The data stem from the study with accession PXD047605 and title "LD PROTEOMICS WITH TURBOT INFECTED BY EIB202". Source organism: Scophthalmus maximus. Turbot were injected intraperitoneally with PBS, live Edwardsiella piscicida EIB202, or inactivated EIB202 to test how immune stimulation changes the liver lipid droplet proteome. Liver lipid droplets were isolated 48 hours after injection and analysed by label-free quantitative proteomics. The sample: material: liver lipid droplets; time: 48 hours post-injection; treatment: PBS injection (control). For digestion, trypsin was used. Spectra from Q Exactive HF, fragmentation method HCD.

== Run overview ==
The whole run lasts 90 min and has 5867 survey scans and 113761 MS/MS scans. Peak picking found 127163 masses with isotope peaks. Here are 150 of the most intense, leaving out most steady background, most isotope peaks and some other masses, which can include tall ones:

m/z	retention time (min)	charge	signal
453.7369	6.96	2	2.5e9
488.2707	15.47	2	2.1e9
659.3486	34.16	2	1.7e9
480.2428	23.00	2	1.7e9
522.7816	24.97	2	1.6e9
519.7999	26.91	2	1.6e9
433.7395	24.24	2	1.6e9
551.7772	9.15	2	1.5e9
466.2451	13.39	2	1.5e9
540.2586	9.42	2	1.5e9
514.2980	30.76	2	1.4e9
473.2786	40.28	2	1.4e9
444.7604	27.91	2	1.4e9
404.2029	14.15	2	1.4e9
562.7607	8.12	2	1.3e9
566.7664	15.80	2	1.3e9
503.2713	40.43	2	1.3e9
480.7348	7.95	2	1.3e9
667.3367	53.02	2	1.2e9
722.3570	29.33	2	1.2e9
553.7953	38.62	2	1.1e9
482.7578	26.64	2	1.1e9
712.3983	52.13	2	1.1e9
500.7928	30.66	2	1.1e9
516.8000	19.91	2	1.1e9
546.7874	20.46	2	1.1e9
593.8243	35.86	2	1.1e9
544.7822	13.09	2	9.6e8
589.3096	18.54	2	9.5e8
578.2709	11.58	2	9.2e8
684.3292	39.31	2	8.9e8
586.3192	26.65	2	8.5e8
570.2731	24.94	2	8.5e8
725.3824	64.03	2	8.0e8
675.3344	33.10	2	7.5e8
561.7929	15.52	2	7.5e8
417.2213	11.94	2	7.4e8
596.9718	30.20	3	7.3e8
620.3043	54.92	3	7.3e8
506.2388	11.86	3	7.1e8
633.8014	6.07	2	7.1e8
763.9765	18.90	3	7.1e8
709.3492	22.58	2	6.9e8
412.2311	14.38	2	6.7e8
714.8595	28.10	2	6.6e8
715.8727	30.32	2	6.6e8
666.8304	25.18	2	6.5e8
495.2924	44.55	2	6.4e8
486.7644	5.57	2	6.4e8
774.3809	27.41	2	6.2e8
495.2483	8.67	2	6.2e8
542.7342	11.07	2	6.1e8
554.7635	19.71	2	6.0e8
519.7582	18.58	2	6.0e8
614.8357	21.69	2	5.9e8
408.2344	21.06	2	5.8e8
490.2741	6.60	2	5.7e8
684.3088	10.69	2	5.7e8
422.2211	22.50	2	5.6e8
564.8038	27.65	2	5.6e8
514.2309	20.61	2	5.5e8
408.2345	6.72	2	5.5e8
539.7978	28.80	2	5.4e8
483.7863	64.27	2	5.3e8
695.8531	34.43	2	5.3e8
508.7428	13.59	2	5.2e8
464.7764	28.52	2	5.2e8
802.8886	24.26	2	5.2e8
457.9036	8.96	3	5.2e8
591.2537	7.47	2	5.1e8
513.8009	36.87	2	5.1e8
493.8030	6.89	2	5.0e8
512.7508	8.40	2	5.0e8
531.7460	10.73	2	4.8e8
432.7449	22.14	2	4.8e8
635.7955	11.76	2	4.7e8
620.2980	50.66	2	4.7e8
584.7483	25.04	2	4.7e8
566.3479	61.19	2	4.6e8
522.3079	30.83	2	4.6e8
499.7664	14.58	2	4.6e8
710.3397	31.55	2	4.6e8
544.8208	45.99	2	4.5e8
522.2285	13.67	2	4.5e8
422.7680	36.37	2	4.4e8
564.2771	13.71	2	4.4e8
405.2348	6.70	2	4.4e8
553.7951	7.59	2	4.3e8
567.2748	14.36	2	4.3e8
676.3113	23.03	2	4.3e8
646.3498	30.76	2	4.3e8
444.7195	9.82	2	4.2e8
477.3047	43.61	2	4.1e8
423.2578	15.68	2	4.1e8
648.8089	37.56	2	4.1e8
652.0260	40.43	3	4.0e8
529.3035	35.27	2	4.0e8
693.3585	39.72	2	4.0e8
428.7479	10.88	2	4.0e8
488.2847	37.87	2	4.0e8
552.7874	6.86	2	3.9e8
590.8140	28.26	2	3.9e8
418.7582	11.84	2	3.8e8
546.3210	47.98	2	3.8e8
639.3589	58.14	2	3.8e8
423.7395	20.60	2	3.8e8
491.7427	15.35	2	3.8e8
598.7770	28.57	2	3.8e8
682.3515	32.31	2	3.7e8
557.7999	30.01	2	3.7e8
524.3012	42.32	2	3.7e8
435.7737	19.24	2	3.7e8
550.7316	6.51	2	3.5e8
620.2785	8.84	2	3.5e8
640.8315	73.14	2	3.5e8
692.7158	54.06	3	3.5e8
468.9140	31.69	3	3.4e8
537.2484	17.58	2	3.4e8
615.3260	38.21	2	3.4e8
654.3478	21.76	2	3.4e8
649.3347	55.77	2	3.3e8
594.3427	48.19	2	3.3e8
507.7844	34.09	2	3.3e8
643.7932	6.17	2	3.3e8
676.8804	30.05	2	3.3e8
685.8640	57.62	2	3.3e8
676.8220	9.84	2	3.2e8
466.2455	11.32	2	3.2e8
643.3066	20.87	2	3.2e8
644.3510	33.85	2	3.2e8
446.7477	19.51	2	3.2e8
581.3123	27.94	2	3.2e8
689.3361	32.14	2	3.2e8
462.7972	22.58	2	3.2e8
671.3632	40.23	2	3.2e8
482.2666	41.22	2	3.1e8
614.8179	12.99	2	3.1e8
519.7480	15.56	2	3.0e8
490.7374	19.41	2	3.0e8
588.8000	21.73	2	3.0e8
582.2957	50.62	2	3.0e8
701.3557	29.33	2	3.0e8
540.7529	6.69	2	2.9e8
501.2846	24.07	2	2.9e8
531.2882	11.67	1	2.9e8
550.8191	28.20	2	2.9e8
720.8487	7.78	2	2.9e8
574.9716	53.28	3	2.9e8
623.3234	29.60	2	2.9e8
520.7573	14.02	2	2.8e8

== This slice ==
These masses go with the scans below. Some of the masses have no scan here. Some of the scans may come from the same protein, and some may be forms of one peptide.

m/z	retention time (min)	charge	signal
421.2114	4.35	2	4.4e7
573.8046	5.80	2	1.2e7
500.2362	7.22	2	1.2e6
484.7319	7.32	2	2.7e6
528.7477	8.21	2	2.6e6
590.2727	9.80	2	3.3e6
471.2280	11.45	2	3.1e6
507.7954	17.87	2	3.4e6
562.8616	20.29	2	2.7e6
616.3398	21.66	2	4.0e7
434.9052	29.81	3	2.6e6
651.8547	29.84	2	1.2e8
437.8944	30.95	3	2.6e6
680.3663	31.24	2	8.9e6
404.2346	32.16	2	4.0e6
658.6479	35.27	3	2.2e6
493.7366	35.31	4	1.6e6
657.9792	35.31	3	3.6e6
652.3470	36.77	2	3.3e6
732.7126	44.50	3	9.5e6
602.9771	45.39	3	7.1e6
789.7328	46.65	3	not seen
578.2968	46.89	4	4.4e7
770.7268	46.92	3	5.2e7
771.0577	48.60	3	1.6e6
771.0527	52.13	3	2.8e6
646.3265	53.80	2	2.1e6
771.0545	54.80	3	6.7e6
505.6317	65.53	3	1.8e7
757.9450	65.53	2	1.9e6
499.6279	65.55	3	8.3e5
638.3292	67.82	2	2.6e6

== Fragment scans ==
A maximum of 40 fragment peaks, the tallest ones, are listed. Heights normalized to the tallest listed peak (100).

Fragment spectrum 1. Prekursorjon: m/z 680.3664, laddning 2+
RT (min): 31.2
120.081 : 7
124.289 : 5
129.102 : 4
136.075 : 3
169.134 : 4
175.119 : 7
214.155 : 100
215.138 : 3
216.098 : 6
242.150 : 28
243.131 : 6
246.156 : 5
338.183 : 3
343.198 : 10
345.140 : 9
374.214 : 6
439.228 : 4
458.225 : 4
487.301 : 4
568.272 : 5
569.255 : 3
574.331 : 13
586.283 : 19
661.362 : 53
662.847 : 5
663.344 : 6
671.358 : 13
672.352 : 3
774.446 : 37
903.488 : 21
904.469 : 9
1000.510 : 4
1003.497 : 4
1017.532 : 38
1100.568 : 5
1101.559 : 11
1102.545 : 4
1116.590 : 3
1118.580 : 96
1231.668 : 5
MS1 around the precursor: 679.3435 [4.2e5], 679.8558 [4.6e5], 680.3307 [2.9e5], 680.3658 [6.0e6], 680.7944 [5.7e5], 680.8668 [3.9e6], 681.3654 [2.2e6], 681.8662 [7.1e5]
Hits: {"(cam)-ALTNEISSLQAR": "70%"}
From: Dolichyl-diphosphooligosaccharide--protein glycosyltransferase subunit 1 (rpn1, A0A8D3D635), if the peptide is right
Fragment annotation: 175.119 is y1+; 246.156 is y2+; 374.214 is y3+; 487.301 is y4+; 574.331 is y5+; 661.362 is y6+; 774.446 is y7+; 903.488 is y8+; 1017.532 is y9+; 1118.580 is y10+; 1231.668 is y11+; 242.150 is b2+; 343.198 is b3+; 586.283 is b5+; 1000.510 is y9-NH3+; 1100.568 is y10-H2O+; 1101.559 is y10-NH3+; 439.228 is b4-H2O+; 568.272 is b5-H2O+; 569.255 is b5-NH3+; 214.155 is a2+; 671.358 is precursor-H2O++; 215.138 is internal LT; 216.098 is internal TN; 345.140 is internal TNE; 458.225 is internal LTNE

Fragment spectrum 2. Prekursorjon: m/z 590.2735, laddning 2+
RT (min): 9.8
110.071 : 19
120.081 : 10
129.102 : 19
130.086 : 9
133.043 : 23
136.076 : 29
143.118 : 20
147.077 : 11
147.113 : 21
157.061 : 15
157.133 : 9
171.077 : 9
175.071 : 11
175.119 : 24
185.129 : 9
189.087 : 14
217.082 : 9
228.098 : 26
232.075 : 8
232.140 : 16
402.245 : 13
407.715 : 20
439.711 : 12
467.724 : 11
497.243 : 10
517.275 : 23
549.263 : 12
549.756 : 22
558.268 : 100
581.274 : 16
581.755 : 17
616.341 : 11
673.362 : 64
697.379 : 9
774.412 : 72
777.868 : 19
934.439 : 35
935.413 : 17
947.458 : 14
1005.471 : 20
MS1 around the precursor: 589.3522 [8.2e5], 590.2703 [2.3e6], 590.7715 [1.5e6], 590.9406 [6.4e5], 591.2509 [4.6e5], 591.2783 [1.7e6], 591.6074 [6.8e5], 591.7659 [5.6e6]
Hits: {"SSAC(cam)TGVDLNR": "99%"}
From: Carboxypeptidase B2 (plasma) (cpb2, A0A8D3A2M1)
Fragment annotation: 175.119 is y1+; 402.245 is y3+; 517.275 is y4+; 616.341 is y5+; 673.362 is y6+; 774.412 is y7+; 934.439 is y8+; 467.724 is y8++; 1005.471 is y9+; 175.071 is b2+; 157.061 is b2-H2O+; 228.098 is b3-H2O+; 147.077 is a2+; 581.274 is precursor-H2O++; 232.075 is internal AC(cam); 133.043 is Imm-C(cam)

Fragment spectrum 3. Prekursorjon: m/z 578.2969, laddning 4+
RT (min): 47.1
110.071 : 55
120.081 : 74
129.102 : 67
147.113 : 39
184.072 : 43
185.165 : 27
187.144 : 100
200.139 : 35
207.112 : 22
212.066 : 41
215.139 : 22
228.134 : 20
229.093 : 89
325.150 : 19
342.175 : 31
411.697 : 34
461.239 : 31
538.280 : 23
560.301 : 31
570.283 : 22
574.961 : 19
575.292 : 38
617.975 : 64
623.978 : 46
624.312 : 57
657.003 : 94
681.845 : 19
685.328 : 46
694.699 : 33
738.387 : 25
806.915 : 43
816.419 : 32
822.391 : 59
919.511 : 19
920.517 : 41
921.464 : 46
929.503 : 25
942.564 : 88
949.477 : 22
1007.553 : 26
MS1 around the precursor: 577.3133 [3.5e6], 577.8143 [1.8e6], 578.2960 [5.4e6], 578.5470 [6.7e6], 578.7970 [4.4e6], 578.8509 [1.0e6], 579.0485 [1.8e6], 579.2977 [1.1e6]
Hits: {"NNLVEQHIQDVVVHYNFNK": "99%"}
From: Dolichyl-diphosphooligosaccharide--protein glycosyltransferase subunit 1 (rpn1, A0A8D3D635)
Fragment annotation: 147.113 is y1+; 685.328 is y5+; 822.391 is y6+; 411.697 is y6++; 921.464 is y7+; 461.239 is y7++; 560.301 is y9++; 681.845 is y11++; 738.387 is y12++; 806.915 is y13++; 538.280 is y13+++; 623.978 is y15+++; 657.003 is y16+++; 694.699 is y17+++; 229.093 is b2+; 342.175 is b3+; 570.283 is b5+; 129.102 is y1-H2O+; 212.066 is b2-NH3+; 325.150 is b3-NH3+; 200.139 is internal NL-CO; 228.134 is internal NL; 110.071 is Imm-H; 120.081 is Imm-F; 624.312 is y15+++ M+1

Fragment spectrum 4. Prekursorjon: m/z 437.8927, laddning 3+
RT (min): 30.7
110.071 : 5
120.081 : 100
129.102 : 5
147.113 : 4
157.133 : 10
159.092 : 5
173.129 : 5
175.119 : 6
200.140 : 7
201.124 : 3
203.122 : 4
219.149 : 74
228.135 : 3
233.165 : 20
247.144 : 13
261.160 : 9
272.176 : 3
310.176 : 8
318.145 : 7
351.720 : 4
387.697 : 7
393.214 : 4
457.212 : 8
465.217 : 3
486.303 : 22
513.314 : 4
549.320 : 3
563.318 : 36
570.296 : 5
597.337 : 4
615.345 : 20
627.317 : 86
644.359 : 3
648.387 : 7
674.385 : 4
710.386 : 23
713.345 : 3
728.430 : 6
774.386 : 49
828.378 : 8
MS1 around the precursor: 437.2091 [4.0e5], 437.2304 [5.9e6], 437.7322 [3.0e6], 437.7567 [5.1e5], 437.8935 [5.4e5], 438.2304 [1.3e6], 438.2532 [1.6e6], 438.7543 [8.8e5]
Hits: {"AIWIDC(cam)GIHAR": "90%"}
From: Carboxypeptidase B2 (plasma) (cpb2, A0A8D3A2M1)
Fragment annotation: 175.119 is y1+; 713.345 is y6+; 828.378 is y7+; 157.133 is a2+; 110.071 is Imm-H; 159.092 is Imm-W
Probable second peptide in the scan: VFGLM(ox)YK [z=2] - 147.113 is y1+; 247.144 is b2+; 310.176 is y2+; 457.212 is y3+; 570.296 is y4+; 627.317 is y5+; 774.386 is y6+

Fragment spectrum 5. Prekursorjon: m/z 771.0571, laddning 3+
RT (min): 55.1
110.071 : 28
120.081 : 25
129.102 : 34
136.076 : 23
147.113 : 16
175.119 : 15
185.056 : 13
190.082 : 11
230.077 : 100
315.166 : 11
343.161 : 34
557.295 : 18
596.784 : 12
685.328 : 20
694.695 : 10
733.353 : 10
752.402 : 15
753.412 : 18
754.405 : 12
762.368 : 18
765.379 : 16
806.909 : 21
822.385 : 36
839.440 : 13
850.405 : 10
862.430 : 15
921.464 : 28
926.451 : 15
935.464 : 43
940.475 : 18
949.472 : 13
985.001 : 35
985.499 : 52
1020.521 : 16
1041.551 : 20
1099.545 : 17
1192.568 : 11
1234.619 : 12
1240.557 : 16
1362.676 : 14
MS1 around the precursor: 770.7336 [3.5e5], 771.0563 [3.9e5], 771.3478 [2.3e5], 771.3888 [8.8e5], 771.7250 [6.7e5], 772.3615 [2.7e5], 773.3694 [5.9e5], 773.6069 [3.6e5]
Against scan 3, this peptide measures about 0.99 Da heavier. The peaks in common include that scan's y1+, y5+, y6+, y7+, y13++ and y17+++. Shifted by that mass: scan 3's b2+ to 230.077, b3+ to 343.161.
Hits: {"NN(deam)LVEQHIQDVVVHYNFNK": "50%", "N(deam)NLVEQHIQDVVVHYNFNK": "50%"}
From: Dolichyl-diphosphooligosaccharide--protein glycosyltransferase subunit 1 (rpn1, A0A8D3D635)
Fragment annotation (first sequence): 147.113 is y1+; 685.328 is y5+; 822.385 is y6+; 921.464 is y7+; 1020.521 is y8+; 1234.619 is y10+; 1362.676 is y11+; 806.909 is y13++; 935.464 is y15++; 985.001 is y16++; 1041.551 is y17++; 694.695 is y17+++; 230.077 is b2+; 343.161 is b3+; 949.472 is b8+; 1192.568 is b10+; 596.784 is b10++; 129.102 is y1-H2O+; 862.430 is y14-NH3++; 926.451 is y15-H2O++; 315.166 is a3+; 765.379 is precursor-NH3+++; 110.071 is Imm-H; 120.081 is Imm-F; 136.076 is Imm-Y; 985.499 is y16++ M+1

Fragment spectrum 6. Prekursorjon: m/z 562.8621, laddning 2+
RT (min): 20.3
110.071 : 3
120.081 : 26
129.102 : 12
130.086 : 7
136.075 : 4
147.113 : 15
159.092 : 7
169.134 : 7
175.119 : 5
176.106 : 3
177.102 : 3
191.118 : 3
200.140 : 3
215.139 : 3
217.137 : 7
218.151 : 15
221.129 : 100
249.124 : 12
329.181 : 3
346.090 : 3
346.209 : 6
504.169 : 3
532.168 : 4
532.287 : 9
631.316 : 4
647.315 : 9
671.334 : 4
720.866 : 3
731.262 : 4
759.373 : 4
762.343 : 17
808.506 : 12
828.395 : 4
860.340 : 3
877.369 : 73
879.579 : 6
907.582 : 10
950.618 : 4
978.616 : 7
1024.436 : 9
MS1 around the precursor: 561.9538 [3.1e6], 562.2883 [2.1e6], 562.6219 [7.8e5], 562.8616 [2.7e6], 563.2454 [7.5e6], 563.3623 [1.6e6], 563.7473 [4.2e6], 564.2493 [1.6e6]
Hits: {"TLRPALVGVAK": "90%"}
From: GrpE protein homolog (F2P81_009471, A0A2U9BA11)
Fragment annotation: 147.113 is y1+; 218.151 is y2+; 215.139 is b2+; 808.506 is b8+; 907.582 is b9+; 978.616 is b10+; 129.102 is y1-H2O+; 130.086 is y1-NH3+; 200.140 is y2-H2O+; 879.579 is a9+; 950.618 is a10+
Probable second peptide in the scan: TFDDDWQAK [z=2] - 249.124 is b2+; 346.209 is y3+; 532.287 is y4+; 647.315 is y5+; 762.343 is y6+; 877.369 is y7+; 1024.436 is y8+

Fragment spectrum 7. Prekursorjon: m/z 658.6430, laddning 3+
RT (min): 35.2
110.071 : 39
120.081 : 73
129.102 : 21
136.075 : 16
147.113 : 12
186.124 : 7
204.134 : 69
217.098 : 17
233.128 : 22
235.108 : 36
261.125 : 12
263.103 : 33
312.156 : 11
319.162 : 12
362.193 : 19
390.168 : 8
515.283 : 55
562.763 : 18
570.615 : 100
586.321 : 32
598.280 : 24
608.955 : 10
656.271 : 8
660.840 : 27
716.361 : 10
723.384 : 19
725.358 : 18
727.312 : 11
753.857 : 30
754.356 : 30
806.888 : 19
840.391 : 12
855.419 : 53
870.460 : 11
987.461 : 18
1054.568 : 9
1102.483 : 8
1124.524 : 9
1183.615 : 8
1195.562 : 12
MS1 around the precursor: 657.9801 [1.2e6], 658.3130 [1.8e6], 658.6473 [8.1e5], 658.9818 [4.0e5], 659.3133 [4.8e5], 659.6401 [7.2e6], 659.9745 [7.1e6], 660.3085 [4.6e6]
Hits: {"FDPYEHEALFHAPVDGK with an M+2 precursor": "90%"}
From: GrpE protein homolog (F2P81_009471, A0A2U9BA11)
Fragment annotation: 147.113 is y1+; 204.134 is y2+; 319.162 is y3+; 515.283 is y5+; 586.321 is y6+; 723.384 is y7+; 362.193 is y7++; 1054.568 is y10+; 1183.615 is y11+; 660.840 is y12++; 725.358 is y13++; 806.888 is y14++; 855.419 is y15++; 570.615 is y15+++; 608.955 is y16+++; 263.103 is b2+; 1102.483 is b9+; 129.102 is y1-H2O+; 186.124 is y2-H2O+; 716.361 is y13-H2O++; 235.108 is a2+; 233.128 is internal PY-CO; 261.125 is internal PY; 312.156 is internal PVD; 390.168 is internal PYE; 656.271 is internal PYEHE; 110.071 is Imm-H; 120.081 is Imm-F; 136.075 is Imm-Y

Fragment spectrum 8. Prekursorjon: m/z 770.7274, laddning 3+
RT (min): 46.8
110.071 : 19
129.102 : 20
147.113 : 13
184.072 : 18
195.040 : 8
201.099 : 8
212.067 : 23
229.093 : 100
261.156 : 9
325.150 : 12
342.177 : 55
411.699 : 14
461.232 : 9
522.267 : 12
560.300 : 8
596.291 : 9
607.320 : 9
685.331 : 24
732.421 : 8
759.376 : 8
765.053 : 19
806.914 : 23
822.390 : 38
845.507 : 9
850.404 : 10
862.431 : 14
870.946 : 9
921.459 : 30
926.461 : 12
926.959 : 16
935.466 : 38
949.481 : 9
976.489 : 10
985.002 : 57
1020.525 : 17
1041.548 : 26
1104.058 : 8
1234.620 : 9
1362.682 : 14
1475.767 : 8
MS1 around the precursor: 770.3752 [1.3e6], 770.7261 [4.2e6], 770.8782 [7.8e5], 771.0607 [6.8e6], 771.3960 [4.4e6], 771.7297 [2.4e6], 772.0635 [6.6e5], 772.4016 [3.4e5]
The same neutral mass as scan 3, in a different charge state and at about the same time. Shared peaks include that scan's y1+, y5+, y6+, y6++, y7+, y7++, y9++ and y13++.
Hits: {"NNLVEQHIQDVVVHYNFNK": "99%"}
From: Dolichyl-diphosphooligosaccharide--protein glycosyltransferase subunit 1 (rpn1, A0A8D3D635)
Fragment annotation: 147.113 is y1+; 261.156 is y2+; 522.267 is y4+; 685.331 is y5+; 822.390 is y6+; 411.699 is y6++; 921.459 is y7+; 461.232 is y7++; 1020.525 is y8+; 560.300 is y9++; 1234.620 is y10+; 1362.682 is y11+; 1475.767 is y12+; 806.914 is y13++; 870.946 is y14++; 935.466 is y15++; 985.002 is y16++; 1041.548 is y17++; 229.093 is b2+; 342.177 is b3+; 596.291 is b10++; 129.102 is y1-H2O+; 862.431 is y14-NH3++; 926.461 is y15-H2O++; 926.959 is y15-NH3++; 976.489 is y16-NH3++; 212.067 is b2-NH3+; 325.150 is b3-NH3+; 201.099 is a2+; 765.053 is precursor-NH3+++; 110.071 is Imm-H

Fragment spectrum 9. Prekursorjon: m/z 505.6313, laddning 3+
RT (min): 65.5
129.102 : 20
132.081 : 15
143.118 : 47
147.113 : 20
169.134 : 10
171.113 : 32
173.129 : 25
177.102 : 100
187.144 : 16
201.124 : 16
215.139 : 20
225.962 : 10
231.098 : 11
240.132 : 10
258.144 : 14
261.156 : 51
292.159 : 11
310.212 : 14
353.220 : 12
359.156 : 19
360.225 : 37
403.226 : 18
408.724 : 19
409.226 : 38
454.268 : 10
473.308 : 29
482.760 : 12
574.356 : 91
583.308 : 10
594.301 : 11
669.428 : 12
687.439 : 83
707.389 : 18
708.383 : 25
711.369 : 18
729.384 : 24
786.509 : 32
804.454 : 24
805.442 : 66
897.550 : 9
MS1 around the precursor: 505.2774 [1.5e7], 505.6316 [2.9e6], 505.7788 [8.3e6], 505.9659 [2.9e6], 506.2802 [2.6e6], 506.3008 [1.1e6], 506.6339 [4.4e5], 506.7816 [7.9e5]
Hits: {"VASITEQVLTLVNK": "99%"}
From: Dolichyl-diphosphooligosaccharide--protein glycosyltransferase subunit 1 (rpn1, A0A8D3D635)
Fragment annotation: 147.113 is y1+; 261.156 is y2+; 360.225 is y3+; 473.308 is y4+; 574.356 is y5+; 687.439 is y6+; 786.509 is y7+; 171.113 is b2+; 258.144 is b3+; 729.384 is b7+; 129.102 is y1-H2O+; 669.428 is y6-H2O+; 240.132 is b3-H2O+; 353.220 is b4-H2O+; 454.268 is b5-H2O+; 583.308 is b6-H2O+; 711.369 is b7-H2O+; 143.118 is a2+; 173.129 is internal SI-CO; 187.144 is internal IT-CO; 201.124 is internal SI; 215.139 is internal IT; 231.098 is internal TE; 359.156 is internal TEQ

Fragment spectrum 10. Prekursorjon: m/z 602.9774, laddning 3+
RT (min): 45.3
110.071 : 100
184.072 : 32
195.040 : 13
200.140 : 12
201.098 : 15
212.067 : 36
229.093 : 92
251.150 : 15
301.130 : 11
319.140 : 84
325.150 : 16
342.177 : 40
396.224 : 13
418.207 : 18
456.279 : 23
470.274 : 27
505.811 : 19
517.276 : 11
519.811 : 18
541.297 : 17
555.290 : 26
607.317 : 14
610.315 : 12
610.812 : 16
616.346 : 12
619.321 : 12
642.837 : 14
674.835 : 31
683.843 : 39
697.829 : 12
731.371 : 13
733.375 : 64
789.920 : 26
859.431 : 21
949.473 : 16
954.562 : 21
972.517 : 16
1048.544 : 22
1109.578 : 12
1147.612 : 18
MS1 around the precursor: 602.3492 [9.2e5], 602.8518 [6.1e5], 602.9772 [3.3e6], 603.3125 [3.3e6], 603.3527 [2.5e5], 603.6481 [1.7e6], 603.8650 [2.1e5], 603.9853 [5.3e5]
Compared with scan 3, the neutral mass is about 503.25 Da lighter. The peaks in common include that scan's b2+ and b3+. Moved by the same mass, divided by the ion's charge: that scan's y6+ to 319.140 (y2+ here), y7+ to 418.207 (y3+ here), y13++ to 555.290 (y9++ here).
Hits: {"NNLVEQHIQDVVVHY": "99%"}
From: Dolichyl-diphosphooligosaccharide--protein glycosyltransferase subunit 1 (rpn1, A0A8D3D635)
Fragment annotation: 319.140 is y2+; 418.207 is y3+; 517.276 is y4+; 616.346 is y5+; 731.371 is y6+; 859.431 is y7+; 972.517 is y8+; 1109.578 is y9+; 555.290 is y9++; 619.321 is y10++; 683.843 is y11++; 733.375 is y12++; 789.920 is y13++; 229.093 is b2+; 342.177 is b3+; 301.130 is y2-H2O+; 610.315 is y10-H2O++; 610.812 is y10-NH3++; 674.835 is y11-H2O++; 212.067 is b2-NH3+; 325.150 is b3-NH3+; 201.098 is a2+; 251.150 is internal HI; 110.071 is Imm-H

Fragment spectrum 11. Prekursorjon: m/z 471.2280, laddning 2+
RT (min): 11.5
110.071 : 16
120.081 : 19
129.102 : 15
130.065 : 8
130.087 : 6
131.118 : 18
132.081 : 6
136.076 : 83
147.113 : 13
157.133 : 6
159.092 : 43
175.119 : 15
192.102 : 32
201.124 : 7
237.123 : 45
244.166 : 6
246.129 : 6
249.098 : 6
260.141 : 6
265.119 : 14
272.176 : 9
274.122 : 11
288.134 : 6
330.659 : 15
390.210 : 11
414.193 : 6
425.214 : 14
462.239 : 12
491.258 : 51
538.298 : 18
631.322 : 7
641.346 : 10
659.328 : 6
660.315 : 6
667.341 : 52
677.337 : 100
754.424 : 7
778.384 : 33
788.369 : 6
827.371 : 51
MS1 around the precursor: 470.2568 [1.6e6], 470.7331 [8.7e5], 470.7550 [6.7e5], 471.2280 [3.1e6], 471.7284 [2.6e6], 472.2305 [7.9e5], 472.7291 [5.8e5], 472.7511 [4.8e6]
Hits: {"YTWTTNR": "85%"}
From: Carboxypeptidase B2 (plasma) (cpb2, A0A8D3A2M1)
Fragment annotation: 175.119 is y1+; 390.210 is y3+; 491.258 is y4+; 246.129 is y4++; 677.337 is y5+; 778.384 is y6+; 265.119 is b2+; 659.328 is y5-H2O+; 660.315 is y5-NH3+; 330.659 is y5-NH3++; 237.123 is a2+; 260.141 is internal TW-CO; 288.134 is internal TW; 136.076 is Imm-Y; 159.092 is Imm-W
Probable second peptide in the scan: IC(cam)EIYSR [z=2] - 274.122 is b2+; 425.214 is y3+; 538.298 is y4+; 667.341 is y5+; 827.371 is y6+

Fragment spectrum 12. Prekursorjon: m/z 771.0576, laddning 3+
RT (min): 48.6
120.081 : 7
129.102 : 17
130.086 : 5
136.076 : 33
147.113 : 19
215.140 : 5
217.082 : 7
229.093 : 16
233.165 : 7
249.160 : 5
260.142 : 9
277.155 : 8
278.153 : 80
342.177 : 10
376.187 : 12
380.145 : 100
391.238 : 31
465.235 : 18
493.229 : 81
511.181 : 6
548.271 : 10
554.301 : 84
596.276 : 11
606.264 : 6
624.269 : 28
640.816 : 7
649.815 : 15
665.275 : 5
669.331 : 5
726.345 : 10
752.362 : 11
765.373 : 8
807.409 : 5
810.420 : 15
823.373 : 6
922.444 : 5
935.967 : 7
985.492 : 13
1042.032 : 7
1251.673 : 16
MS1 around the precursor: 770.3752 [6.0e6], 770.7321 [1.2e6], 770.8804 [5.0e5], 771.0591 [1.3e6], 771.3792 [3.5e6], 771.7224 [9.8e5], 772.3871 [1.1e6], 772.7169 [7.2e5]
Compared with scan 8, this peptide measures about 0.99 Da heavier. Recurring here: that scan's b2+, b3+ and y1+. Shifted by that mass, divided by the ion's charge: scan 8's y6+ to 823.373, y7+ to 922.444, y13++ to 807.409, y15++ to 935.967, y16++ to 985.492.
Hits: {"NNLVEQHIQDVVVHYNFN(deam)K": "70%", "NNLVEQHIQDVVVHYN(deam)FNK": "20%"}
From: Dolichyl-diphosphooligosaccharide--protein glycosyltransferase subunit 1 (rpn1, A0A8D3D635)
Fragment annotation (first sequence): 147.113 is y1+; 823.373 is y6+; 922.444 is y7+; 807.409 is y13++; 935.967 is y15++; 985.492 is y16++; 1042.032 is y17++; 229.093 is b2+; 342.177 is b3+; 129.102 is y1-H2O+; 130.086 is y1-NH3+; 765.373 is precursor-NH3+++; 120.081 is Imm-F; 136.076 is Imm-Y

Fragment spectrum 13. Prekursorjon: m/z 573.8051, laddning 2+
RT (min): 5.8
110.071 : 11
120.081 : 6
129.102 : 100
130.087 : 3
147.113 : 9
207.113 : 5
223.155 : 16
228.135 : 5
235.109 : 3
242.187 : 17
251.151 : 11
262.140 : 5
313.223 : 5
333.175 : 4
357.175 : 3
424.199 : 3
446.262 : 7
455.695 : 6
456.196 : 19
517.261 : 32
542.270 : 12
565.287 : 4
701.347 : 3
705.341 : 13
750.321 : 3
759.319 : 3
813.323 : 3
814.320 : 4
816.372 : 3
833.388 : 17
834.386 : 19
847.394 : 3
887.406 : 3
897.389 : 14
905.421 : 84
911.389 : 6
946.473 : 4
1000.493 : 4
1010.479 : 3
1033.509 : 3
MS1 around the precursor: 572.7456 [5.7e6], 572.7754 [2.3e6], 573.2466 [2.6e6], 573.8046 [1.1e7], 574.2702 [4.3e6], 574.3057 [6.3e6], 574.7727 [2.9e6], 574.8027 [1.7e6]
Hits: {"LKAEGSDLADK": "99%"}
From: Dolichyl-diphosphooligosaccharide--protein glycosyltransferase subunit 1 (rpn1, A0A8D3D635)
Fragment annotation: 147.113 is y1+; 262.140 is y2+; 333.175 is y3+; 446.262 is y4+; 705.341 is y7+; 834.386 is y8+; 905.421 is y9+; 1033.509 is y10+; 517.261 is y10++; 242.187 is b2+; 313.223 is b3+; 701.347 is b7+; 1000.493 is b10+; 129.102 is y1-H2O+; 130.087 is y1-NH3+; 816.372 is y8-H2O+; 887.406 is y9-H2O+; 565.287 is precursor-NH3++

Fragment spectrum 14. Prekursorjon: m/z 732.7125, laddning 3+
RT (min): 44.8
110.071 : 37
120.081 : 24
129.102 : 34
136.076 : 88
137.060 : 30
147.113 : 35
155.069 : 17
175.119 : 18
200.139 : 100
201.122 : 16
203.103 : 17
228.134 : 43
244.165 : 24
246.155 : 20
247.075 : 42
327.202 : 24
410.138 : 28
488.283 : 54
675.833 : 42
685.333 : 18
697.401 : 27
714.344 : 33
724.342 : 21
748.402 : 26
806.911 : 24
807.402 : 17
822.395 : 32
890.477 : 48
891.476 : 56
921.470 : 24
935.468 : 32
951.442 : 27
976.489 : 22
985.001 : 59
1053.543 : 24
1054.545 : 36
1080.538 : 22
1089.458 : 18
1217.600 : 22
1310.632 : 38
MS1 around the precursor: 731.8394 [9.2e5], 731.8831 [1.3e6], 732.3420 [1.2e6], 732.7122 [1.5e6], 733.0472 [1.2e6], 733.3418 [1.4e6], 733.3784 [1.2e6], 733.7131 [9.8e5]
Relative to scan 3, the neutral mass is about 114.04 Da lighter. The peaks in common include scan 3's y1+, y5+, y6+, y7+ and y13++. Shifted by that mass: scan 3's b3+ to 228.134 (b2+ here).
Hits: {"NLVEQHIQDVVVHYNFNK": "90%"}
From: Dolichyl-diphosphooligosaccharide--protein glycosyltransferase subunit 1 (rpn1, A0A8D3D635)
Fragment annotation: 147.113 is y1+; 685.333 is y5+; 822.395 is y6+; 921.470 is y7+; 806.911 is y13++; 935.468 is y15++; 985.001 is y16++; 228.134 is b2+; 327.202 is b3+; 129.102 is y1-H2O+; 1217.600 is y10-NH3+; 976.489 is y16-NH3++; 200.139 is a2+; 110.071 is Imm-H; 120.081 is Imm-F; 136.076 is Imm-Y

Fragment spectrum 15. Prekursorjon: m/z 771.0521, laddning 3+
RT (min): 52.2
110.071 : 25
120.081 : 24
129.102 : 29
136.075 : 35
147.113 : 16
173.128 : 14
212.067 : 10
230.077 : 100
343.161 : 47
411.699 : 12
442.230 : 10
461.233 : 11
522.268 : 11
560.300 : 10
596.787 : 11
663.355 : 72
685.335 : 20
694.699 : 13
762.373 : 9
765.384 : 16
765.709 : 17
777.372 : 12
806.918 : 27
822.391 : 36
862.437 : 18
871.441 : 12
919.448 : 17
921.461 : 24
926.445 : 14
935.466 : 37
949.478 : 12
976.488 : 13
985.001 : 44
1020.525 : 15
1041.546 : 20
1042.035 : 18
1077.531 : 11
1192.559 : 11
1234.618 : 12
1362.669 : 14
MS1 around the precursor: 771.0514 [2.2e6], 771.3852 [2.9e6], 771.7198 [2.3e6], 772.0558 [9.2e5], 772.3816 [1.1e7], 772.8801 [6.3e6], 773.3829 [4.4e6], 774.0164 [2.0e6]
Compared with scan 8, the neutral mass is about 0.97 Da heavier. Shared peaks include that scan's y8+, y9++, y10+, y11+, y13++, y15++, y16++ and y17++. Shifted by that mass, divided by the ion's charge: that scan's b10++ to 596.787.
Hits: {"N(deam)NLVEQHIQDVVVHYNFNK": "65%", "NN(deam)LVEQHIQDVVVHYNFNK": "35%"}
From: Dolichyl-diphosphooligosaccharide--protein glycosyltransferase subunit 1 (rpn1, A0A8D3D635)
Fragment annotation (first sequence): 147.113 is y1+; 522.268 is y4+; 685.335 is y5+; 822.391 is y6+; 411.699 is y6++; 921.461 is y7+; 461.233 is y7++; 1020.525 is y8+; 560.300 is y9++; 1234.618 is y10+; 1362.669 is y11+; 806.918 is y13++; 935.466 is y15++; 985.001 is y16++; 1041.546 is y17++; 694.699 is y17+++; 230.077 is b2+; 343.161 is b3+; 442.230 is b4+; 949.478 is b8+; 1077.531 is b9+; 1192.559 is b10+; 596.787 is b10++; 129.102 is y1-H2O+; 862.437 is y14-NH3++; 976.488 is y16-NH3++; 212.067 is b2-H2O+; 765.384 is precursor-NH3+++; 110.071 is Imm-H; 120.081 is Imm-F; 136.075 is Imm-Y

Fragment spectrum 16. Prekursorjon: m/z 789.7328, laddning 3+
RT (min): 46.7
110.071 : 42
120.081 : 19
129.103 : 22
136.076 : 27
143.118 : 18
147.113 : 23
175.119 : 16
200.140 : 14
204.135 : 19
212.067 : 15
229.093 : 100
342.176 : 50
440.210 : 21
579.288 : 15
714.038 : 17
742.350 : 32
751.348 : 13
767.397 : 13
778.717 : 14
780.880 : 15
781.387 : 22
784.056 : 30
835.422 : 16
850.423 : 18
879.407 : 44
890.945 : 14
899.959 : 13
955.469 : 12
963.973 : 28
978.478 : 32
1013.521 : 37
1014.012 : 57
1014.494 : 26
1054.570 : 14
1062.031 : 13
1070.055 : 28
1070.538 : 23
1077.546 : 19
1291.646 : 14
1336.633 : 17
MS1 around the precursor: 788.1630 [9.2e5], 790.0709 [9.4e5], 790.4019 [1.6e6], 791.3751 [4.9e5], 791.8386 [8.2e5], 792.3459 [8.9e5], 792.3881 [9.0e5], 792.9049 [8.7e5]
Hits: unassigned

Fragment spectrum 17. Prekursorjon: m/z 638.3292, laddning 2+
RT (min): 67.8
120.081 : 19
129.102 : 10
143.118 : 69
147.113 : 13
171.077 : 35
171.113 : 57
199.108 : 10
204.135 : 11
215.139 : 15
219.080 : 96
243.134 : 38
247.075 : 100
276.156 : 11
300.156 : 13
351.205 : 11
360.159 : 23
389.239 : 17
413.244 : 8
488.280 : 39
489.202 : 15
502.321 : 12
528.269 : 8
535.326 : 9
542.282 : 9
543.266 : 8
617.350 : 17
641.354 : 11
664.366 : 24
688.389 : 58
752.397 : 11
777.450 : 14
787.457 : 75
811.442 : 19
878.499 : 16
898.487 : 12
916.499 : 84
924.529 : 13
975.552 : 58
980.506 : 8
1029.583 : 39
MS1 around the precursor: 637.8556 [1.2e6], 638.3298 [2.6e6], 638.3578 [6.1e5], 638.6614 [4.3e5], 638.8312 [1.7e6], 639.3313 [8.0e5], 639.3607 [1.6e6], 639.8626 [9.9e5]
Hits: {"DMLEVADILEK": "99%"}
From: GrpE protein homolog (F2P81_009471, A0A2U9BA11)
Fragment annotation: 147.113 is y1+; 276.156 is y2+; 389.239 is y3+; 502.321 is y4+; 617.350 is y5+; 688.389 is y6+; 787.457 is y7+; 916.499 is y8+; 1029.583 is y9+; 247.075 is b2+; 360.159 is b3+; 489.202 is b4+; 129.102 is y1-H2O+; 898.487 is y8-H2O+; 219.080 is a2+; 215.139 is internal LE-CO; 243.134 is internal LE
Probable second peptide in the scan: GLEPTIEALFGK [z=2] - 171.113 is b2+; 204.135 is y2+; 300.156 is b3+; 351.205 is y3+; 535.326 is y5+; 664.366 is y6+; 777.450 is y7+; 878.499 is y8+; 975.552 is y9+

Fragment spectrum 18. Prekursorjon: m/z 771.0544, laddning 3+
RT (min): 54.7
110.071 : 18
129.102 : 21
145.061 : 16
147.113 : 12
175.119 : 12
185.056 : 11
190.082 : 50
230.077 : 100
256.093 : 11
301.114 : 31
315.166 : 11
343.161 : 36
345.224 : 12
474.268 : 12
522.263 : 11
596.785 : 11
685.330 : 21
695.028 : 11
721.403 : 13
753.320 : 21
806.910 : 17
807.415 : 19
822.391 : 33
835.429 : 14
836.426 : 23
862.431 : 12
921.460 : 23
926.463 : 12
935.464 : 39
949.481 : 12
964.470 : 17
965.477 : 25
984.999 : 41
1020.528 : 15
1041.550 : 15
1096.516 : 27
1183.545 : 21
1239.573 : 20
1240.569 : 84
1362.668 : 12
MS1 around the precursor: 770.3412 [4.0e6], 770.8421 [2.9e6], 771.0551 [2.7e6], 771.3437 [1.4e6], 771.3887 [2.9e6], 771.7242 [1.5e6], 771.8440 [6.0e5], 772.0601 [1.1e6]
Compared with scan 8, this peptide measures about 0.98 Da heavier. The peaks in common include that scan's y6+, y7+, y8+, y11+, y13++, y15++, y16++ and y17++. Moved by the same mass, divided by the ion's charge: scan 8's b2+ to 230.077, b3+ to 343.161, b10++ to 596.785.
Hits: {"N(deam)NLVEQHIQDVVVHYNFNK": "55%", "NN(deam)LVEQHIQDVVVHYNFNK": "45%"}
From: Dolichyl-diphosphooligosaccharide--protein glycosyltransferase subunit 1 (rpn1, A0A8D3D635)
Fragment annotation (first sequence): 147.113 is y1+; 522.263 is y4+; 685.330 is y5+; 822.391 is y6+; 921.460 is y7+; 1020.528 is y8+; 1362.668 is y11+; 806.910 is y13++; 935.464 is y15++; 984.999 is y16++; 1041.550 is y17++; 230.077 is b2+; 343.161 is b3+; 949.481 is b8+; 596.785 is b10++; 129.102 is y1-H2O+; 862.431 is y14-NH3++; 926.463 is y15-H2O++; 315.166 is a3+; 110.071 is Imm-H; 807.415 is y13++ M+1

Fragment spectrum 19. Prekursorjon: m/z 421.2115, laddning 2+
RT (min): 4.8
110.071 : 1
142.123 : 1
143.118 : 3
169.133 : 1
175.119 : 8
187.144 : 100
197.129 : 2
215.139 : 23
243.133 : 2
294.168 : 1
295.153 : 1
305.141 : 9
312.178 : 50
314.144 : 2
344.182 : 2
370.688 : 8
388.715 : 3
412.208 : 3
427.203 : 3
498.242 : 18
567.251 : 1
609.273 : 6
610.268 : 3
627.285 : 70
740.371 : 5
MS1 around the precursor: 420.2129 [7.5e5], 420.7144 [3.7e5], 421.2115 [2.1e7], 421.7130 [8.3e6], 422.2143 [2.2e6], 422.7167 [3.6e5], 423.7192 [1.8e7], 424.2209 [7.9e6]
Hits: {"TLEADHR": "99%"}
From: Dolichyl-diphosphooligosaccharide--protein glycosyltransferase subunit 1 (rpn1, A0A8D3D635)
Fragment annotation: 175.119 is y1+; 312.178 is y2+; 427.203 is y3+; 498.242 is y4+; 627.285 is y5+; 314.144 is y5++; 740.371 is y6+; 370.688 is y6++; 215.139 is b2+; 344.182 is b3+; 294.168 is y2-H2O+; 295.153 is y2-NH3+; 609.273 is y5-H2O+; 305.141 is y5-H2O++; 197.129 is b2-H2O+; 187.144 is a2+; 412.208 is precursor-H2O++; 243.133 is internal LE; 110.071 is Imm-H

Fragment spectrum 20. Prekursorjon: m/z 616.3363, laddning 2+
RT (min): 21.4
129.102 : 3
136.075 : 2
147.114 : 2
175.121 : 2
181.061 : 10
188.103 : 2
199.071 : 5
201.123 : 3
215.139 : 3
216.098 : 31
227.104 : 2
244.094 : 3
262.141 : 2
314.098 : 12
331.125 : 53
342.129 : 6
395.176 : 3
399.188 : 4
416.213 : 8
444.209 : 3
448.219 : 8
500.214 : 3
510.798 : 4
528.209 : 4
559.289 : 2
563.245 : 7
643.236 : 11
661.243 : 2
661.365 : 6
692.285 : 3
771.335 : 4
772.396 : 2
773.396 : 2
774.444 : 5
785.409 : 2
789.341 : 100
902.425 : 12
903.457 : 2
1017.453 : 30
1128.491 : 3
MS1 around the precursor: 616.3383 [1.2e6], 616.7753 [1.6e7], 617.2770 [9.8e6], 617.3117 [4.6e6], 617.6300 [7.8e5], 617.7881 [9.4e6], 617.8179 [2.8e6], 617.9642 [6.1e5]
Hits: {"LTNEISSLQAR": "65%"}
From: Dolichyl-diphosphooligosaccharide--protein glycosyltransferase subunit 1 (rpn1, A0A8D3D635), if the peptide is right
Fragment annotation: 175.121 is y1+; 661.365 is y6+; 774.444 is y7+; 215.139 is b2+

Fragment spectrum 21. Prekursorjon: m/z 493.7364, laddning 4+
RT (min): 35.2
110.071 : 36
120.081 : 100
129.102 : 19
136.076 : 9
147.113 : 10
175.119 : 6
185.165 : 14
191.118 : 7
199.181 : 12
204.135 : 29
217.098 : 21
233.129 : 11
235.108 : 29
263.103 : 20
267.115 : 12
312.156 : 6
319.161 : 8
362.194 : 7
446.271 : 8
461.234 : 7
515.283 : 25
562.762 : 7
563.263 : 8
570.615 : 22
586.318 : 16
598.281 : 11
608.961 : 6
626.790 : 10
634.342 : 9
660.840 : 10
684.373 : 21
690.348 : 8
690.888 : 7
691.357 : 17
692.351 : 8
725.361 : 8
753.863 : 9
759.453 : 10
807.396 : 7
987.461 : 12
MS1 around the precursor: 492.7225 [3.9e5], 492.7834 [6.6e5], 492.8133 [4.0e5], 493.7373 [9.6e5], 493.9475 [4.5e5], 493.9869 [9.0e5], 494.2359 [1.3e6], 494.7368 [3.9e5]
Hits: {"FDPYEHEALFHAPVDGK": "99%"}
From: GrpE protein homolog (F2P81_009471, A0A2U9BA11)
Fragment annotation: 147.113 is y1+; 204.135 is y2+; 319.161 is y3+; 515.283 is y5+; 586.318 is y6+; 362.194 is y7++; 660.840 is y12++; 725.361 is y13++; 570.615 is y15+++; 608.961 is y16+++; 263.103 is b2+; 129.102 is y1-H2O+; 235.108 is a2+; 312.156 is internal PVD; 110.071 is Imm-H; 120.081 is Imm-F; 136.076 is Imm-Y

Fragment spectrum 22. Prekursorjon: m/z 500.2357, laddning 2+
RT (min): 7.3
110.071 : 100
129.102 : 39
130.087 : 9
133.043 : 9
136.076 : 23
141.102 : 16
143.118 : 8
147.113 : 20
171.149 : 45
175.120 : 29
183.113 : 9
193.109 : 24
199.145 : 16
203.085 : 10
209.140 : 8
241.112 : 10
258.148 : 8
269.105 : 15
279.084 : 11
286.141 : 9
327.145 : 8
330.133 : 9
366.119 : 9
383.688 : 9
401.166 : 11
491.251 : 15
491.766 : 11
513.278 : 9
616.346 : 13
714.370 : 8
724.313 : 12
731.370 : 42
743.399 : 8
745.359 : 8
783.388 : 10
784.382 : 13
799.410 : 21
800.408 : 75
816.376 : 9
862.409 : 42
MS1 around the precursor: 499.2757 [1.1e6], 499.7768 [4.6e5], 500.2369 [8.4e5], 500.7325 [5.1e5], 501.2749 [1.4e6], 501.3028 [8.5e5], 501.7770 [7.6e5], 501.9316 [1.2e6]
Hits: {"HMDEVVNR": "99%"}
From: Dolichyl-diphosphooligosaccharide--protein glycosyltransferase subunit 1 (rpn1, A0A8D3D635)
Fragment annotation: 175.120 is y1+; 616.346 is y5+; 731.370 is y6+; 862.409 is y7+; 269.105 is b2+; 241.112 is a2+; 110.071 is Imm-H

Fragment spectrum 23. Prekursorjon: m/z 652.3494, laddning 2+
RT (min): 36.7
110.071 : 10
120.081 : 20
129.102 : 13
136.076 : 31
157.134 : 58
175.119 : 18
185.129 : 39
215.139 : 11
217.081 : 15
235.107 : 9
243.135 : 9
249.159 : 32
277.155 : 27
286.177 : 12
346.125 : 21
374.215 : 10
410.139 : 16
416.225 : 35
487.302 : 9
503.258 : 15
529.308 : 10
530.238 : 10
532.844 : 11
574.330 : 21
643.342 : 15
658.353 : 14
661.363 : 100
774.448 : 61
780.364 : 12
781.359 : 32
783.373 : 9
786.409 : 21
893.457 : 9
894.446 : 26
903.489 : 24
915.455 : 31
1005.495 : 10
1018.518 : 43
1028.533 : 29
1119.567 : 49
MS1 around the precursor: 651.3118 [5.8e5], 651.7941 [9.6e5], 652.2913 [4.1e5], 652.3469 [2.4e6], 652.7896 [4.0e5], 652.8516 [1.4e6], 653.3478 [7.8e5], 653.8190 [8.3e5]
Hits: {"ALTN(deam)EISSLQAR": "99%"}
From: Dolichyl-diphosphooligosaccharide--protein glycosyltransferase subunit 1 (rpn1, A0A8D3D635)
Fragment annotation: 175.119 is y1+; 374.215 is y3+; 487.302 is y4+; 574.330 is y5+; 661.363 is y6+; 774.448 is y7+; 903.489 is y8+; 1018.518 is y9+; 1119.567 is y10+; 185.129 is b2+; 286.177 is b3+; 157.134 is a2+; 215.139 is internal LT; 217.081 is internal TN(deam); 243.135 is internal EI; 346.125 is internal TN(deam)E

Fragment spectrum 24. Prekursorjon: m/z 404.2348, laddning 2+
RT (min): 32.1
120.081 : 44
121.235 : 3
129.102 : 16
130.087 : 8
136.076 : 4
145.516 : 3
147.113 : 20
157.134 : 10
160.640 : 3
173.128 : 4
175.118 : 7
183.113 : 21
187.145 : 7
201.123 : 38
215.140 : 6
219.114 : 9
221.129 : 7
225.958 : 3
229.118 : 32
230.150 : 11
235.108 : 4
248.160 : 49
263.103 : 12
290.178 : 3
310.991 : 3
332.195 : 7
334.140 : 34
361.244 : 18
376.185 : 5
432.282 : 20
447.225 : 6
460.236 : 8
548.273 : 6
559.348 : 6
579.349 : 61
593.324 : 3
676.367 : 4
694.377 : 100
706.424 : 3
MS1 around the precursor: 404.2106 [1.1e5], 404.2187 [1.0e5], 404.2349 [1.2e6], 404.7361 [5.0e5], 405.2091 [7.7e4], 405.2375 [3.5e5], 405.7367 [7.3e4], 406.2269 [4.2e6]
Hits: {"LDFAITK": "99%"}
From: Dolichyl-diphosphooligosaccharide--protein glycosyltransferase subunit 1 (rpn1, A0A8D3D635)
Fragment annotation: 147.113 is y1+; 248.160 is y2+; 361.244 is y3+; 432.282 is y4+; 579.349 is y5+; 290.178 is y5++; 694.377 is y6+; 229.118 is b2+; 376.185 is b3+; 447.225 is b4+; 129.102 is y1-H2O+; 130.087 is y1-NH3+; 230.150 is y2-H2O+; 676.367 is y6-H2O+; 201.123 is a2+; 187.145 is internal IT-CO; 215.140 is internal IT; 219.114 is internal FA; 235.108 is internal DF-CO; 263.103 is internal DF; 332.195 is internal FAI; 334.140 is internal DFA; 120.081 is Imm-F

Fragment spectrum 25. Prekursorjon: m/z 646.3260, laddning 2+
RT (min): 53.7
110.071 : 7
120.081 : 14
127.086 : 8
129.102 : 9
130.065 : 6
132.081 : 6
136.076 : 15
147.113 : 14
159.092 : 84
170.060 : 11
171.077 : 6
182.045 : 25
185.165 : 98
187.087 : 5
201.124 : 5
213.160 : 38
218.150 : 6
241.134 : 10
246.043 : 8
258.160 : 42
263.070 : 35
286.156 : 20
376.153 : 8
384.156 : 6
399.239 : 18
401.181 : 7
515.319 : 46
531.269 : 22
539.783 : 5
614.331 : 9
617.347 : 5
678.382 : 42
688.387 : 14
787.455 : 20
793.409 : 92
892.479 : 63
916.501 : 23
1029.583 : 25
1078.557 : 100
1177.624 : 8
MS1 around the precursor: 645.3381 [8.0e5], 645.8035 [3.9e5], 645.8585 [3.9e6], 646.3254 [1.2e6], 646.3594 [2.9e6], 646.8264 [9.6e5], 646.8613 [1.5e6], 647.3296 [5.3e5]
Compared with scan 17, this peptide measures about 15.99 Da heavier. The peaks in common include that scan's y1+, y5+, y6+, y7+, y8+ and y9+. Moved by the same mass: that scan's b2+ to 263.070, b3+ to 376.153.
Hits: {"DM(ox)LEVADILEK": "90%"}
From: GrpE protein homolog (F2P81_009471, A0A2U9BA11)
Fragment annotation: 147.113 is y1+; 617.347 is y5+; 688.387 is y6+; 787.455 is y7+; 916.501 is y8+; 1029.583 is y9+; 263.070 is b2+; 376.153 is b3+; 129.102 is y1-H2O+; 614.331 is precursor-CH4SO++
Probable second peptide in the scan: IVWVDYPSLAK [z=2] - 213.160 is b2+; 218.150 is y2+; 399.239 is b3+; 515.319 is y5+; 678.382 is y6+; 793.409 is y7+; 892.479 is y8+; 1078.557 is y9+; 1177.624 is y10+

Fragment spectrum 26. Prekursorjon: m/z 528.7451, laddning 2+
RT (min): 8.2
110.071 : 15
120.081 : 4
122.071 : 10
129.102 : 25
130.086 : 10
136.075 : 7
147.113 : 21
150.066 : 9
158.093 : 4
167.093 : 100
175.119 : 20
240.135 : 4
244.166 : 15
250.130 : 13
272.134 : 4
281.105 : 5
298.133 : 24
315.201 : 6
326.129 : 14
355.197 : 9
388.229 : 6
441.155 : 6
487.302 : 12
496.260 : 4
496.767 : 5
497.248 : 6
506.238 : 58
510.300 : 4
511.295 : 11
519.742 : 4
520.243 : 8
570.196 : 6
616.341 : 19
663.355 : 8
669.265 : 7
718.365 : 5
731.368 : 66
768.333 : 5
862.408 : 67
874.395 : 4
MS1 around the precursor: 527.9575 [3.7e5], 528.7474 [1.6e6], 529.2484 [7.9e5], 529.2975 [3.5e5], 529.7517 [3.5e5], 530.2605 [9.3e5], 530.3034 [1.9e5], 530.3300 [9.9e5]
Relative to scan 22, the neutral mass is about 57.02 Da heavier. Shared peaks include that scan's y1+, y5+, y6+ and y7+. Shifted by that mass: that scan's b2+ to 326.129.
Hits: {"H(cam)MDEVVNR": "65%", "(cam)-HMDEVVNR": "25%"}
From: Dolichyl-diphosphooligosaccharide--protein glycosyltransferase subunit 1 (rpn1, A0A8D3D635)
Fragment annotation (first sequence): 175.119 is y1+; 388.229 is y3+; 487.302 is y4+; 616.341 is y5+; 731.368 is y6+; 862.408 is y7+; 326.129 is b2+; 441.155 is b3+; 570.196 is b4+; 669.265 is b5+; 768.333 is b6+; 158.093 is y1-NH3+; 272.134 is y2-NH3+; 167.093 is a1+; 298.133 is a2+; 519.742 is precursor-H2O++; 110.071 is Imm-H

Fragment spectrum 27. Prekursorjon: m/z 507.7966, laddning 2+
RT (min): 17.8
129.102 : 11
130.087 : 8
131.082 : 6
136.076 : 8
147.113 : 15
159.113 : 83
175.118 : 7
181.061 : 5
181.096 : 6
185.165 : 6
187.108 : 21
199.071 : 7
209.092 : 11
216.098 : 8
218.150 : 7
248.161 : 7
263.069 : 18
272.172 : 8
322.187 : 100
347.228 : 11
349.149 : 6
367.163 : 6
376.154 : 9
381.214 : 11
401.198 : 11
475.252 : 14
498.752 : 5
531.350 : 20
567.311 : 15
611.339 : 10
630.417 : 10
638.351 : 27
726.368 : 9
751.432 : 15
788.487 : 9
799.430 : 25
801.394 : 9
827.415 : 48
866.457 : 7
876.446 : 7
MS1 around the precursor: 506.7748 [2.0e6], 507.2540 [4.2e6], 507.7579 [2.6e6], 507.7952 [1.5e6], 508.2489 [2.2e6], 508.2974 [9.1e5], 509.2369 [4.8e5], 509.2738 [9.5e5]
Hits: {"EPGTVAIVTK": "99%"}
From: GrpE protein homolog (F2P81_009471, A0A2U9BA11)
Fragment annotation: 147.113 is y1+; 248.161 is y2+; 347.228 is y3+; 531.350 is y5+; 630.417 is y6+; 788.487 is y8+; 129.102 is y1-H2O+; 130.087 is y1-NH3+; 209.092 is b2-H2O+; 367.163 is b4-H2O+

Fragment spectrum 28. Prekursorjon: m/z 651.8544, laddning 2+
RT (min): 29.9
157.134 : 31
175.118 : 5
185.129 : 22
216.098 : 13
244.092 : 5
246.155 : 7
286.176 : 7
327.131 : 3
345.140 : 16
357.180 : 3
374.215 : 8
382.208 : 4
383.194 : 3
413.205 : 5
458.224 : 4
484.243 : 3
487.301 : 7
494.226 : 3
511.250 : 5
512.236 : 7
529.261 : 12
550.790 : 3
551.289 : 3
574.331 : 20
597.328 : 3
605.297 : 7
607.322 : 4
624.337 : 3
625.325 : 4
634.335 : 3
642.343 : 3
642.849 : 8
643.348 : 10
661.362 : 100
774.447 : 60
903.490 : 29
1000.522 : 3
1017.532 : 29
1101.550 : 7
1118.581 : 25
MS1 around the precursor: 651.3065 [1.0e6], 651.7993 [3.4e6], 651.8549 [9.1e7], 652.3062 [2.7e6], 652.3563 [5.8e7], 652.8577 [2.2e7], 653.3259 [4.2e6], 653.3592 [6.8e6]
Against scan 23, the neutral mass is about 0.99 Da lighter. Recurring here: scan 23's b3+, y1+, y3+, y4+, y5+, y6+, y7+ and y8+. Shifted by that mass: that scan's y9+ to 1017.532, y10+ to 1118.581.
Hits: {"ALTNEISSLQAR": "99%"}
From: Dolichyl-diphosphooligosaccharide--protein glycosyltransferase subunit 1 (rpn1, A0A8D3D635)
Fragment annotation: 175.118 is y1+; 246.155 is y2+; 374.215 is y3+; 487.301 is y4+; 574.331 is y5+; 661.362 is y6+; 774.447 is y7+; 903.490 is y8+; 1017.532 is y9+; 1118.581 is y10+; 185.129 is b2+; 286.176 is b3+; 529.261 is b5+; 642.343 is b6+; 1101.550 is y10-NH3+; 550.790 is y10-H2O++; 382.208 is b4-H2O+; 383.194 is b4-NH3+; 511.250 is b5-H2O+; 512.236 is b5-NH3+; 624.337 is b6-H2O+; 625.325 is b6-NH3+; 157.134 is a2+; 642.849 is precursor-H2O++; 216.098 is internal TN; 244.092 is internal NE; 327.131 is internal TNE-H2O; 345.140 is internal TNE; 458.224 is internal LTNE; 551.289 is y10-H2O++ M+1; 643.348 is precursor-H2O++ M+1

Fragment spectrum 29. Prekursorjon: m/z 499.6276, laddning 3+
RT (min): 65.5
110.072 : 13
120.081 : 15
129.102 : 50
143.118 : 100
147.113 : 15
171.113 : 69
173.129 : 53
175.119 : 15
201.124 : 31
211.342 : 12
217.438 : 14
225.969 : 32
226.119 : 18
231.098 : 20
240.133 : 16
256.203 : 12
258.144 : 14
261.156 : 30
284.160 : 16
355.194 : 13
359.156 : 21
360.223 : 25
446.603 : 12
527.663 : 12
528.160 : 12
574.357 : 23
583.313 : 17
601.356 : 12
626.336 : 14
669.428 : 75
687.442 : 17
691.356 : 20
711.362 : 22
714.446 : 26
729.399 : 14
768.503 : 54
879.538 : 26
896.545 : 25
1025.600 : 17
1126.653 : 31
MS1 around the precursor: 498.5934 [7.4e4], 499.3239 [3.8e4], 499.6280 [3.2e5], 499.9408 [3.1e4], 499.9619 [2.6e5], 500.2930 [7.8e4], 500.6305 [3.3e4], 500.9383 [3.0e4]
Hits: {"VASITEQVLT(-h2o)LVNK": "40%", "VASIT(-h2o)EQVLTLVNK": "15%", "VASITE(-h2o)QVLTLVNK": "10%"}
From: Dolichyl-diphosphooligosaccharide--protein glycosyltransferase subunit 1 (rpn1, A0A8D3D635), if the peptide is right
Fragment annotation (first sequence): 147.113 is y1+; 261.156 is y2+; 360.223 is y3+; 669.428 is y6+; 768.503 is y7+; 896.545 is y8+; 1025.600 is y9+; 1126.653 is y10+; 171.113 is b2+; 258.144 is b3+; 129.102 is y1-H2O+; 879.538 is y8-NH3+; 240.133 is b3-H2O+; 583.313 is b6-H2O+; 711.362 is b7-H2O+; 143.118 is a2+; 173.129 is internal SI-CO; 201.124 is internal SI; 231.098 is internal TE; 359.156 is internal TEQ

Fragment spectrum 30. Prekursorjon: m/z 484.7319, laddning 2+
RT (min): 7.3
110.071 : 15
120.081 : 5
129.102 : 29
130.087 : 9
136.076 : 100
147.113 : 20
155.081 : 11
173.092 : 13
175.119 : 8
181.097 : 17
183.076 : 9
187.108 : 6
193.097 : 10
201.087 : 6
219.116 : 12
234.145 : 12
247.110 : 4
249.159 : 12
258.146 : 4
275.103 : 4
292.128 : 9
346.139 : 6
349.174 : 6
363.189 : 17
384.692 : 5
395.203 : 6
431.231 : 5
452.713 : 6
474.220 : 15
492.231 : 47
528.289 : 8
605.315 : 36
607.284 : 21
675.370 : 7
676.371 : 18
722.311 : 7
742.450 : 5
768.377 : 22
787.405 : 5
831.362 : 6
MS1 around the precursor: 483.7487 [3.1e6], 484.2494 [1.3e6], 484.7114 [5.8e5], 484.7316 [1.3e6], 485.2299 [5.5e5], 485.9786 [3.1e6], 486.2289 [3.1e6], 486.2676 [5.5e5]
Hits: {"EAYIESEK": "99%"}
From: Dolichyl-diphosphooligosaccharide--protein glycosyltransferase subunit 1 (rpn1, A0A8D3D635)
Fragment annotation: 147.113 is y1+; 363.189 is y3+; 492.231 is y4+; 605.315 is y5+; 768.377 is y6+; 384.692 is y6++; 201.087 is b2+; 129.102 is y1-H2O+; 130.087 is y1-NH3+; 258.146 is y2-H2O+; 474.220 is y4-H2O+; 183.076 is b2-H2O+; 346.139 is b3-H2O+; 173.092 is a2+; 136.076 is Imm-Y

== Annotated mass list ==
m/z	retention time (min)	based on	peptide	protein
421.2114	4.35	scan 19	TLEADHR	rpn1
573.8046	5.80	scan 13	LKAEGSDLADK	rpn1
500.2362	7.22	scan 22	HMDEVVNR	rpn1
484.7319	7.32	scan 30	EAYIESEK	rpn1
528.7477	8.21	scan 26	H(cam)MDEVVNR (site uncertain)	rpn1
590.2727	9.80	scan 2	SSAC(cam)TGVDLNR	cpb2
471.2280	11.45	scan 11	YTWTTNR	cpb2
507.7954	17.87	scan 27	EPGTVAIVTK	GrpE protein homolog (A0A2U9BA11)
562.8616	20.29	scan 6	TLRPALVGVAK	GrpE protein homolog (A0A2U9BA11)
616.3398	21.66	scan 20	LTNEISSLQAR (uncertain)	rpn1, if the peptide is right
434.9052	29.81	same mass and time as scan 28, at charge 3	ALTNEISSLQAR	rpn1
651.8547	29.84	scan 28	ALTNEISSLQAR	rpn1
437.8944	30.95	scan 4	AIWIDC(cam)GIHAR	cpb2
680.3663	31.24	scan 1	(cam)-ALTNEISSLQAR (uncertain)	rpn1, if the peptide is right
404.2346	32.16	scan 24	LDFAITK	rpn1
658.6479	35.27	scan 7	FDPYEHEALFHAPVDGK with an M+2 precursor	GrpE protein homolog (A0A2U9BA11)
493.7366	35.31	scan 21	FDPYEHEALFHAPVDGK	GrpE protein homolog (A0A2U9BA11)
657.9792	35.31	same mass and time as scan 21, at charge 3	FDPYEHEALFHAPVDGK	GrpE protein homolog (A0A2U9BA11)
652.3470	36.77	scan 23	ALTN(deam)EISSLQAR	rpn1
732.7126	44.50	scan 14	NLVEQHIQDVVVHYNFNK	rpn1
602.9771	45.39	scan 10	NNLVEQHIQDVVVHY	rpn1
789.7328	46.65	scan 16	not assigned	-
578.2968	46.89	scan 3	NNLVEQHIQDVVVHYNFNK	rpn1
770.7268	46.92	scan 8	NNLVEQHIQDVVVHYNFNK	rpn1
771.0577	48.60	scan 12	NNLVEQHIQDVVVHYNFN(deam)K (site uncertain)	rpn1
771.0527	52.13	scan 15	N(deam)NLVEQHIQDVVVHYNFNK (site uncertain)	rpn1
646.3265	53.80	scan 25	DM(ox)LEVADILEK	GrpE protein homolog (A0A2U9BA11)
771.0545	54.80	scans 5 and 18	N(deam)NLVEQHIQDVVVHYNFNK (site uncertain)	rpn1
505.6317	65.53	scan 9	VASITEQVLTLVNK	rpn1
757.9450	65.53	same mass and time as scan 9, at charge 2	VASITEQVLTLVNK	rpn1
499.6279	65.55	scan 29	VASITEQVLT(-h2o)LVNK (only a guess)	rpn1, if the peptide is right
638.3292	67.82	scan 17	DMLEVADILEK	GrpE protein homolog (A0A2U9BA11)

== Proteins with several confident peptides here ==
- Scans 2, 4 and 11: 3 peptides of Carboxypeptidase B2 (plasma) (cpb2, A0A8D3A2M1). These scans cover residues 172-182, 229-235 and 246-256 of its 432 residues.
- Scans 3, 5, 8, 9, 10, 12, 13, 14, 15, 18, 19, 22, 23, 24, 26, 28 and 30: 10 peptides of Dolichyl-diphosphooligosaccharide--protein glycosyltransferase subunit 1 (rpn1, A0A8D3D635). These scans cover residues 414-432, 459-465, 475-488, 495-502, 518-547 and 580-587 of its 607 residues. Scans 1, 20 and 29 may belong here too.
- Scans 6, 7, 17, 21, 25 and 27: 4 peptides of GrpE protein homolog (F2P81_009471, A0A2U9BA11). These scans cover residues 160-170, 220-246 and 255-265 of its 267 residues.